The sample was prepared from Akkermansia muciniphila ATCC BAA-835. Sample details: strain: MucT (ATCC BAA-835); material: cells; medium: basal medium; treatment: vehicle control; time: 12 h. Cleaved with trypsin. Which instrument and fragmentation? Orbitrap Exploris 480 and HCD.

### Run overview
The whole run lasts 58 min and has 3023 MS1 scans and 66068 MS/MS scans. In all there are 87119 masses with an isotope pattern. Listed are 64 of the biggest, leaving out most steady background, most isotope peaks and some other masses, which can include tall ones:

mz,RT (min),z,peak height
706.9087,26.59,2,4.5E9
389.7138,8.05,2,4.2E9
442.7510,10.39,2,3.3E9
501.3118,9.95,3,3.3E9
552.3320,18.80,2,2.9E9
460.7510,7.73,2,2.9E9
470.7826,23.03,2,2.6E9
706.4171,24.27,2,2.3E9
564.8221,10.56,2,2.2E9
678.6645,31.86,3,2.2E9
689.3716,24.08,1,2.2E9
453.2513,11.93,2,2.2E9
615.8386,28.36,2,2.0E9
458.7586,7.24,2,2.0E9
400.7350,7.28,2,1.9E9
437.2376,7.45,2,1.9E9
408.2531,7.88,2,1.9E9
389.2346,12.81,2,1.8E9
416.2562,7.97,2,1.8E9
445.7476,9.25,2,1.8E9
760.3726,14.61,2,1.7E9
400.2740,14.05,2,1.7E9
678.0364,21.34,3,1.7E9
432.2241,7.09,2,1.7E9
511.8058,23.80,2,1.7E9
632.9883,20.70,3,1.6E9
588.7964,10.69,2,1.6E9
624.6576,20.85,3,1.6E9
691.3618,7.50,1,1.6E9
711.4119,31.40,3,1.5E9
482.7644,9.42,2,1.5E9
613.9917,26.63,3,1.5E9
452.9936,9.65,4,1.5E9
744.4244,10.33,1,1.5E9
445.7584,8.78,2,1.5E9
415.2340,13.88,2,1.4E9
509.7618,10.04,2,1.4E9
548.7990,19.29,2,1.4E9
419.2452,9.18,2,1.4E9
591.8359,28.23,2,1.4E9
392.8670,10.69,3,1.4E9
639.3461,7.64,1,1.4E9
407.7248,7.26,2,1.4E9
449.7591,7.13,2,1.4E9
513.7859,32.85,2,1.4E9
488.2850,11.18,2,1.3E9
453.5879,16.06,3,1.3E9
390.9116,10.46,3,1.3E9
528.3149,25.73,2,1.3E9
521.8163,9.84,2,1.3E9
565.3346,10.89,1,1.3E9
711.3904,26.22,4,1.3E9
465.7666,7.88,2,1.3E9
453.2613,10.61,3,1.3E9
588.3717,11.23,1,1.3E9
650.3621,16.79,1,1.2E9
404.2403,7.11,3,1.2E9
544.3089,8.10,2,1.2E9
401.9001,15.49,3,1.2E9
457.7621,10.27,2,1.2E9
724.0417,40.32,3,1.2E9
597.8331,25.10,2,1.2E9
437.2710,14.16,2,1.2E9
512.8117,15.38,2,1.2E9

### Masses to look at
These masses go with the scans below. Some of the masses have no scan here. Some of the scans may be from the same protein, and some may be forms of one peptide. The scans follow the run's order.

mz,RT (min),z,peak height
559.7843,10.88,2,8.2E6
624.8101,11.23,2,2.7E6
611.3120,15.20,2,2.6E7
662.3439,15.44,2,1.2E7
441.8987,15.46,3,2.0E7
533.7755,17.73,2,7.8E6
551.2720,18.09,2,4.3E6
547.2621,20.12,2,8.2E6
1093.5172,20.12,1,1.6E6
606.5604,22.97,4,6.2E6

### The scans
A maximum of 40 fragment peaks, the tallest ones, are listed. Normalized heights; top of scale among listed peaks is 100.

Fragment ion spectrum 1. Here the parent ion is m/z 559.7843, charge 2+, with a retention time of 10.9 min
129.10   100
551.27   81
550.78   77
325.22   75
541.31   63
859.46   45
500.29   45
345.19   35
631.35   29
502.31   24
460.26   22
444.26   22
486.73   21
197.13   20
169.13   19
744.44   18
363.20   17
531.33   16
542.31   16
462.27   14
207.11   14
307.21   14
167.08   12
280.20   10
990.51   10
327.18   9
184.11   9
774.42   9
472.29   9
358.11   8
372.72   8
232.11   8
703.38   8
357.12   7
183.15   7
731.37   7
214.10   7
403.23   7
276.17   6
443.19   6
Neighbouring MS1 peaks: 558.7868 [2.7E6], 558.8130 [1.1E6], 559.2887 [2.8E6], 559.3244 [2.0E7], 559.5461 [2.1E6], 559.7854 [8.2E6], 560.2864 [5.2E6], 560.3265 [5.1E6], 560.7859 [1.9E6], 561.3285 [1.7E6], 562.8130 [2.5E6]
Best match: QMDLEQARK
Probability correct: 0.99
Protein: HlyD family efflux transporter periplasmic adaptor subunit (Amuc_0694, B2UPZ6)
Peak assignments:
129.10   100 (y1-H2O)
551.27   81 (precursor-NH3^2)
550.78   77 (precursor-H2O^2)
325.22   75 (unassigned)
541.31   63 (unassigned)
859.46   45 (y7)
500.29   45 (unassigned)
345.19   35 (unassigned)
631.35   29 (y5)
502.31   24 (y4)
460.26   22 (unassigned)
444.26   22 (unassigned)
486.73   21 (b8^2)
197.13   20 (unassigned)
169.13   19 (unassigned)
744.44   18 (y6)
363.20   17 (unassigned)
531.33   16 (unassigned)
542.31   16 (unassigned)
462.27   14 (unassigned)
207.11   14 (unassigned)
307.21   14 (unassigned)
167.08   12 (unassigned)
280.20   10 (unassigned)
990.51   10 (y8)
327.18   9 (unassigned)
184.11   9 (unassigned)
774.42   9 (unassigned)
472.29   9 (unassigned)
358.11   8 (b3-NH3)
372.72   8 (y6^2)
232.11   8 (a2)
703.38   8 (unassigned)
357.12   7 (b3-H2O)
183.15   7 (unassigned)
731.37   7 (unassigned)
214.10   7 (unassigned)
403.23   7 (unassigned)
276.17   6 (unassigned)
443.19   6 (unassigned)

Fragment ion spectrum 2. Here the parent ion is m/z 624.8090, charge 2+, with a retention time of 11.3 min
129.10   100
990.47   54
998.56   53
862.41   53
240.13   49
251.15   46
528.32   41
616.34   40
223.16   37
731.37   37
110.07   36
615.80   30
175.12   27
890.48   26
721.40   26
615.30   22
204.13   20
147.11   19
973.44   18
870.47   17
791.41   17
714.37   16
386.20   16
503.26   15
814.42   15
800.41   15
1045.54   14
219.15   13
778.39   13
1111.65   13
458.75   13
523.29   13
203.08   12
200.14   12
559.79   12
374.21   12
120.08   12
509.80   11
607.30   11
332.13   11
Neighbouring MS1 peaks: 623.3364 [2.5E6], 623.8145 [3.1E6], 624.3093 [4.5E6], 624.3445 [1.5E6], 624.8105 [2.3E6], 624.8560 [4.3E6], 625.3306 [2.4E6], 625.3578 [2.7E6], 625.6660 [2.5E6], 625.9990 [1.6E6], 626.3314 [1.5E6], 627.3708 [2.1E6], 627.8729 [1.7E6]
Best match: EKQMDLEQAR isolated at M+1
Probability correct: 0.99
Protein: HlyD family efflux transporter periplasmic adaptor subunit (Amuc_0694, B2UPZ6)
Peak assignments:
129.10   100 (unassigned)
990.47   54 (y8)
998.56   53 (unassigned)
862.41   53 (y7)
240.13   49 (b2-H2O)
251.15   46 (unassigned)
528.32   41 (unassigned)
616.34   40 (y5)
223.16   37 (unassigned)
731.37   37 (y6)
110.07   36 (unassigned)
615.80   30 (precursor-NH3^2)
175.12   27 (y1)
890.48   26 (unassigned)
721.40   26 (unassigned)
615.30   22 (precursor-H2O^2)
204.13   20 (unassigned)
147.11   19 (unassigned)
973.44   18 (y8-NH3)
870.47   17 (unassigned)
791.41   17 (unassigned)
714.37   16 (unassigned)
386.20   16 (b3)
503.26   15 (y4)
814.42   15 (unassigned)
800.41   15 (unassigned)
1045.54   14 (unassigned)
219.15   13 (unassigned)
778.39   13 (unassigned)
1111.65   13 (unassigned)
458.75   13 (unassigned)
523.29   13 (unassigned)
203.08   12 (unassigned)
200.14   12 (unassigned)
559.79   12 (y9^2)
374.21   12 (y3)
120.08   12 (unassigned)
509.80   11 (unassigned)
607.30   11 (unassigned)
332.13   11 (unassigned)

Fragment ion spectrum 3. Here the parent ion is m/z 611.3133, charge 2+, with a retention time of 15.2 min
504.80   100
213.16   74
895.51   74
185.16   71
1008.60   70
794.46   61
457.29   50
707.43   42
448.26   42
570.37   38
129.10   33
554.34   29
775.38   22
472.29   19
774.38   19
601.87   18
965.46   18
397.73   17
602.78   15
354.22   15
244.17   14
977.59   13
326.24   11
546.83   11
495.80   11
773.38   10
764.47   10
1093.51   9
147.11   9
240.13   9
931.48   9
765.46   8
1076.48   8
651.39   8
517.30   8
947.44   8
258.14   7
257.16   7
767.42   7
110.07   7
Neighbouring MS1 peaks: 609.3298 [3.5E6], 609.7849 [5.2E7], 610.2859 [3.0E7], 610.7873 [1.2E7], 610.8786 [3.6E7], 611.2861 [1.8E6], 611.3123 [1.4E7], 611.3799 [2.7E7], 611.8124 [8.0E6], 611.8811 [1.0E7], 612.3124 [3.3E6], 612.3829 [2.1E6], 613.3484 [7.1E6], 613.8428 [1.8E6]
Best match: KQADFDLEQK
Probability correct: 0.90
Protein: HlyD family efflux transporter periplasmic adaptor subunit (Amuc_0694, B2UPZ6)
Peak assignments:
504.80   100 (unassigned)
213.16   74 (unassigned)
895.51   74 (unassigned)
185.16   71 (unassigned)
1008.60   70 (unassigned)
794.46   61 (unassigned)
457.29   50 (unassigned)
707.43   42 (unassigned)
448.26   42 (unassigned)
570.37   38 (unassigned)
129.10   33 (y1-H2O)
554.34   29 (unassigned)
775.38   22 (unassigned)
472.29   19 (unassigned)
774.38   19 (unassigned)
601.87   18 (unassigned)
965.46   18 (y8)
397.73   17 (unassigned)
602.78   15 (unassigned)
354.22   15 (unassigned)
244.17   14 (unassigned)
977.59   13 (unassigned)
326.24   11 (unassigned)
546.83   11 (unassigned)
495.80   11 (unassigned)
773.38   10 (unassigned)
764.47   10 (unassigned)
1093.51   9 (y9)
147.11   9 (y1)
240.13   9 (b2-NH3)
931.48   9 (unassigned)
765.46   8 (unassigned)
1076.48   8 (y9-NH3)
651.39   8 (unassigned)
517.30   8 (y4)
947.44   8 (b8)
258.14   7 (y2-NH3)
257.16   7 (b2)
767.42   7 (unassigned)
110.07   7 (unassigned)
Probably co-isolated: LVLTSHLGRPK (2+, m/z 610.88): 213.16 [b2], 244.17 [y2], 326.24 [b3], 457.29 [y4], 570.37 [y5], 651.39 [b6], 707.43 [y6], 794.46 [y7], 895.51 [y8], 977.59 [b9], 1008.60 [y9]

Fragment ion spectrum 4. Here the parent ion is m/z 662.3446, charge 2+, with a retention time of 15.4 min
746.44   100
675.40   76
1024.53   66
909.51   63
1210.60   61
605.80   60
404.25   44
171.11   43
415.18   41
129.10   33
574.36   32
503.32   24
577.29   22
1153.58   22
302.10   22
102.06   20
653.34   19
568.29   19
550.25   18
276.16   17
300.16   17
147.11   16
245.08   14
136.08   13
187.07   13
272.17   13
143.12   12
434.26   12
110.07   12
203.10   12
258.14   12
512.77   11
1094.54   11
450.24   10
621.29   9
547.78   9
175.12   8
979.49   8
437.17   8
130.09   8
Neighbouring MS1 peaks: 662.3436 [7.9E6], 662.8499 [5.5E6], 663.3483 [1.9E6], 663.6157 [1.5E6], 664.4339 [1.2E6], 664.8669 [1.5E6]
Best match: LGEDYATAVKEK
Probability correct: 0.99
Protein: HlyD family efflux transporter periplasmic adaptor subunit (Amuc_0694, B2UPZ6)
Peak assignments:
746.44   100 (y7)
675.40   76 (y6)
1024.53   66 (y9)
909.51   63 (y8)
1210.60   61 (y11)
605.80   60 (y11^2)
404.25   44 (y3)
171.11   43 (b2)
415.18   41 (b4)
129.10   33 (y1-H2O)
574.36   32 (y5)
503.32   24 (y4)
577.29   22 (y10^2)
1153.58   22 (y10)
302.10   22 (internal GED)
102.06   20 (immonium E)
653.34   19 (precursor-H2O^2)
568.29   19 (y10-H2O^2)
550.25   18 (unassigned)
276.16   17 (y2)
300.16   17 (b3)
147.11   16 (y1)
245.08   14 (internal ED)
136.08   13 (immonium Y)
187.07   13 (internal GE)
272.17   13 (unassigned)
143.12   12 (a2)
434.26   12 (unassigned)
110.07   12 (unassigned)
203.10   12 (unassigned)
258.14   12 (y2-H2O)
512.77   11 (y9^2)
1094.54   11 (unassigned)
450.24   10 (unassigned)
621.29   9 (unassigned)
547.78   9 (unassigned)
175.12   8 (unassigned)
979.49   8 (unassigned)
437.17   8 (unassigned)
130.09   8 (y1-NH3)

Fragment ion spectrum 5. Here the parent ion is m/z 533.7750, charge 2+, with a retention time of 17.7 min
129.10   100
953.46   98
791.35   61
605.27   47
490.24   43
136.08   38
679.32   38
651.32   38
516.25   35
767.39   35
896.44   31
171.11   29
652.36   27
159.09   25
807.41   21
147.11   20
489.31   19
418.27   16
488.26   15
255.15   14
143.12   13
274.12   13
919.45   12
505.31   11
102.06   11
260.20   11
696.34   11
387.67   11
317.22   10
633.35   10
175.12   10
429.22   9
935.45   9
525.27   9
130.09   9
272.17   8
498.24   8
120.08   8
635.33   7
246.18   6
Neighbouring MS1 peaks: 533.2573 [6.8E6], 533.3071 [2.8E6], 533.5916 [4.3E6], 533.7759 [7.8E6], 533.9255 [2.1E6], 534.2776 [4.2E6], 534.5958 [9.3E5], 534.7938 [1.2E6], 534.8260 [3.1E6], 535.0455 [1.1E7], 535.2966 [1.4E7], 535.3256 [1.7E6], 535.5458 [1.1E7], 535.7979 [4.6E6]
Relative to scan 4, the neutral mass is about 257.14 Da lighter. Shared peaks include scan 4's b2 and y1. Moved by the same mass: that scan's y4 to 246.18 (y2 here), y5 to 317.22 (y3 here), y6 to 418.27 (y4 here), y7 to 489.31 (y5 here), y9 to 767.39 (y7 here).
Best match: LGEDYATAVK
Probability correct: 0.99
Protein: HlyD family efflux transporter periplasmic adaptor subunit (Amuc_0694, B2UPZ6)
Peak assignments:
129.10   100 (y1-H2O)
953.46   98 (y9)
791.35   61 (unassigned)
605.27   47 (unassigned)
490.24   43 (unassigned)
136.08   38 (immonium Y)
679.32   38 (unassigned)
651.32   38 (unassigned)
516.25   35 (unassigned)
767.39   35 (y7)
896.44   31 (y8)
171.11   29 (b2)
652.36   27 (unassigned)
159.09   25 (unassigned)
807.41   21 (unassigned)
147.11   20 (y1)
489.31   19 (y5)
418.27   16 (y4)
488.26   15 (unassigned)
255.15   14 (unassigned)
143.12   13 (a2)
274.12   13 (unassigned)
919.45   12 (unassigned)
505.31   11 (unassigned)
102.06   11 (immonium E)
260.20   11 (unassigned)
696.34   11 (unassigned)
387.67   11 (unassigned)
317.22   10 (y3)
633.35   10 (unassigned)
175.12   10 (unassigned)
429.22   9 (unassigned)
935.45   9 (y9-H2O)
525.27   9 (unassigned)
130.09   9 (y1-NH3)
272.17   8 (unassigned)
498.24   8 (unassigned)
120.08   8 (unassigned)
635.33   7 (unassigned)
246.18   6 (y2)
Probably co-isolated: RGTNSYKWDSMPR (3+, m/z 533.26): 175.12 [y1], 272.17 [y2], 429.22 [b4], 490.24 [y4], 516.25 [b5], 605.27 [y5], 679.32 [b6], 791.35 [y6], 807.41 [b7], 919.45 [y7]

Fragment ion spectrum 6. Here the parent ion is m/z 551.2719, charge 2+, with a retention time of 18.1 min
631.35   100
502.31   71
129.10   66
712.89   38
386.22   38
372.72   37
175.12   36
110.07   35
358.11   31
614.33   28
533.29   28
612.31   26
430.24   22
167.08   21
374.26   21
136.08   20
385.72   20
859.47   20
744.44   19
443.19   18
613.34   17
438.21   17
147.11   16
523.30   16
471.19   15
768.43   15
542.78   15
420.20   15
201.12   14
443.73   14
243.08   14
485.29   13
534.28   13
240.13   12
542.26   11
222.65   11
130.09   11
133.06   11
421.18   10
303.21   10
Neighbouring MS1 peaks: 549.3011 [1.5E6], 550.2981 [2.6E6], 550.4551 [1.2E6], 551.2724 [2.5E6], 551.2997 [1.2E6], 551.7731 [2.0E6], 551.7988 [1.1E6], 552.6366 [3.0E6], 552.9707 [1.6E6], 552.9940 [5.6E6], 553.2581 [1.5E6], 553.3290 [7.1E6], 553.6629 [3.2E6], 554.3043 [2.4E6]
Compared with scan 1, the neutral mass is about 17.02 Da lighter. Recurring here: that scan's y4, y5, y6, y6^2 and y7.
Best match: (-17.03)-QMDLEQARK
Probability correct: 0.99
Protein: HlyD family efflux transporter periplasmic adaptor subunit (Amuc_0694, B2UPZ6)
Peak assignments:
631.35   100 (y5)
502.31   71 (y4)
129.10   66 (y1-H2O)
712.89   38 (unassigned)
386.22   38 (unassigned)
372.72   37 (y6^2)
175.12   36 (unassigned)
110.07   35 (unassigned)
358.11   31 (b3)
614.33   28 (y5-NH3)
533.29   28 (unassigned)
612.31   26 (unassigned)
430.24   22 (y7^2)
167.08   21 (unassigned)
374.26   21 (y3)
136.08   20 (unassigned)
385.72   20 (unassigned)
859.47   20 (y7)
744.44   19 (y6)
443.19   18 (unassigned)
613.34   17 (y5-H2O)
438.21   17 (unassigned)
147.11   16 (y1)
523.30   16 (unassigned)
471.19   15 (b4)
768.43   15 (unassigned)
542.78   15 (unassigned)
420.20   15 (unassigned)
201.12   14 (unassigned)
443.73   14 (unassigned)
243.08   14 (b2)
485.29   13 (y4-NH3)
534.28   13 (unassigned)
240.13   12 (unassigned)
542.26   11 (precursor-H2O^2)
222.65   11 (unassigned)
130.09   11 (y1-NH3)
133.06   11 (unassigned)
421.18   10 (unassigned)
303.21   10 (y2)

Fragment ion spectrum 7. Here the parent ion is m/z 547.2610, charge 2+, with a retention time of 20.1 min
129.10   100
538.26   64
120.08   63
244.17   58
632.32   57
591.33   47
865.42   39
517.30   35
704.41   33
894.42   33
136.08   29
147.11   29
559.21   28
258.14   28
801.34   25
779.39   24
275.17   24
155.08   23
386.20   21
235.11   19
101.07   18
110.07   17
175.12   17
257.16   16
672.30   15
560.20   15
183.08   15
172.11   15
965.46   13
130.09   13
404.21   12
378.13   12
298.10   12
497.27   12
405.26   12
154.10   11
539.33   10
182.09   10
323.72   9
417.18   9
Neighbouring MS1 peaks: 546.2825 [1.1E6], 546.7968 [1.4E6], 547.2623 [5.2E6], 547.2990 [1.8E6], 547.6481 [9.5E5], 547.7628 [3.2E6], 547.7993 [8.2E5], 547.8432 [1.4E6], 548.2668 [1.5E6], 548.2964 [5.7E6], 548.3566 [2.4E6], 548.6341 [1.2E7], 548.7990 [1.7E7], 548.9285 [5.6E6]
Against scan 3, this peptide measures about 128.10 Da lighter. Shared peaks include that scan's y1, y4 and y8.
Best match: QADFDLEQK
Probability correct: 0.99
Protein: HlyD family efflux transporter periplasmic adaptor subunit (Amuc_0694, B2UPZ6)
Peak assignments:
129.10   100 (y1-H2O)
538.26   64 (precursor-H2O^2)
120.08   63 (immonium F)
244.17   58 (unassigned)
632.32   57 (y5)
591.33   47 (unassigned)
865.42   39 (unassigned)
517.30   35 (y4)
704.41   33 (unassigned)
894.42   33 (y7)
136.08   29 (unassigned)
147.11   29 (y1)
559.21   28 (b5-H2O)
258.14   28 (y2-NH3)
801.34   25 (b7-H2O)
779.39   24 (y6)
275.17   24 (y2)
155.08   23 (unassigned)
386.20   21 (y3-H2O)
235.11   19 (unassigned)
101.07   18 (a1)
110.07   17 (unassigned)
175.12   17 (unassigned)
257.16   16 (y2-H2O)
672.30   15 (b6-H2O)
560.20   15 (b5-NH3)
183.08   15 (b2-NH3)
172.11   15 (a2)
965.46   13 (y8)
130.09   13 (y1-NH3)
404.21   12 (y3)
378.13   12 (internal DFD)
298.10   12 (b3-NH3)
497.27   12 (unassigned)
405.26   12 (unassigned)
154.10   11 (unassigned)
539.33   10 (unassigned)
182.09   10 (b2-H2O)
323.72   9 (unassigned)
417.18   9 (unassigned)

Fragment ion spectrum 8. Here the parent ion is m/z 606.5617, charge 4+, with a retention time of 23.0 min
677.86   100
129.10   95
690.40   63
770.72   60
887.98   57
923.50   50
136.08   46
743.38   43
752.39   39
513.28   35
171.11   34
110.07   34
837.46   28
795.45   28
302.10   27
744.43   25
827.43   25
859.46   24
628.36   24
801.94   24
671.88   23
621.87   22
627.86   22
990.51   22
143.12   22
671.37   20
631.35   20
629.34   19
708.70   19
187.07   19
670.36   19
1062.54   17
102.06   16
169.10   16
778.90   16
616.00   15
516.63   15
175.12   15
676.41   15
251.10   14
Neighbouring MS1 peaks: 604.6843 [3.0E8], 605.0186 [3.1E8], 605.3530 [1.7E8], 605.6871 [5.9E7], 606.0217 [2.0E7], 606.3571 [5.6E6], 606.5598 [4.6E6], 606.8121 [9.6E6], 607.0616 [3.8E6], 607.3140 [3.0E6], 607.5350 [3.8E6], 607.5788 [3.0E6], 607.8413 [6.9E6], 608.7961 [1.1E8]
Relative to scan 1, this peptide measures about 1304.66 Da heavier. The peaks in common include that scan's y5, y6, y7 and y8.
Best match: LGEDYATAVKEKQMDLEQARK
Probability correct: 0.99
Protein: HlyD family efflux transporter periplasmic adaptor subunit (Amuc_0694, B2UPZ6)
Peak assignments:
677.86   100 (unassigned)
129.10   95 (y1-H2O)
690.40   63 (unassigned)
770.72   60 (y20^3)
887.98   57 (y15^2)
923.50   50 (y16^2)
136.08   46 (immonium Y)
743.38   43 (unassigned)
752.39   39 (unassigned)
513.28   35 (unassigned)
171.11   34 (b2)
110.07   34 (unassigned)
837.46   28 (y14^2)
795.45   28 (unassigned)
302.10   27 (internal GED)
744.43   25 (y6)
827.43   25 (unassigned)
859.46   24 (y7)
628.36   24 (unassigned)
801.94   24 (y13^2)
671.88   23 (unassigned)
621.87   22 (unassigned)
627.86   22 (unassigned)
990.51   22 (y8)
143.12   22 (a2)
671.37   20 (unassigned)
631.35   20 (y5)
629.34   19 (unassigned)
708.70   19 (y18^3)
187.07   19 (internal GE)
670.36   19 (y17^3)
1062.54   17 (y18^2)
102.06   16 (immonium E)
169.10   16 (unassigned)
778.90   16 (unassigned)
616.00   15 (y16^3)
516.63   15 (unassigned)
175.12   15 (unassigned)
676.41   15 (unassigned)
251.10   14 (unassigned)

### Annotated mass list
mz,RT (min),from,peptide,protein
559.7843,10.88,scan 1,QMDLEQARK,HlyD family efflux transporter periplasmic adaptor subunit (B2UPZ6)
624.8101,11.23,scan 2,EKQMDLEQAR isolated at M+1,HlyD family efflux transporter periplasmic adaptor subunit (B2UPZ6)
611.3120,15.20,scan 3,KQADFDLEQK,HlyD family efflux transporter periplasmic adaptor subunit (B2UPZ6)
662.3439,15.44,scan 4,LGEDYATAVKEK,HlyD family efflux transporter periplasmic adaptor subunit (B2UPZ6)
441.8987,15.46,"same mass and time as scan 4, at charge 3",LGEDYATAVKEK,HlyD family efflux transporter periplasmic adaptor subunit (B2UPZ6)
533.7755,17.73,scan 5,LGEDYATAVK,HlyD family efflux transporter periplasmic adaptor subunit (B2UPZ6)
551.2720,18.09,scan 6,(-17.03)-QMDLEQARK,HlyD family efflux transporter periplasmic adaptor subunit (B2UPZ6)
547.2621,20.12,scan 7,QADFDLEQK,HlyD family efflux transporter periplasmic adaptor subunit (B2UPZ6)
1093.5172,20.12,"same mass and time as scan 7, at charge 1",QADFDLEQK,HlyD family efflux transporter periplasmic adaptor subunit (B2UPZ6)
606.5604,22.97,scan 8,LGEDYATAVKEKQMDLEQARK,HlyD family efflux transporter periplasmic adaptor subunit (B2UPZ6)

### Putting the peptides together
- Scans 1, 2, 3, 4, 5, 6, 7 and 8: 7 peptides of HlyD family efflux transporter periplasmic adaptor subunit (Amuc_0694, B2UPZ6). These scans cover residues 212-241 of its 394 residues.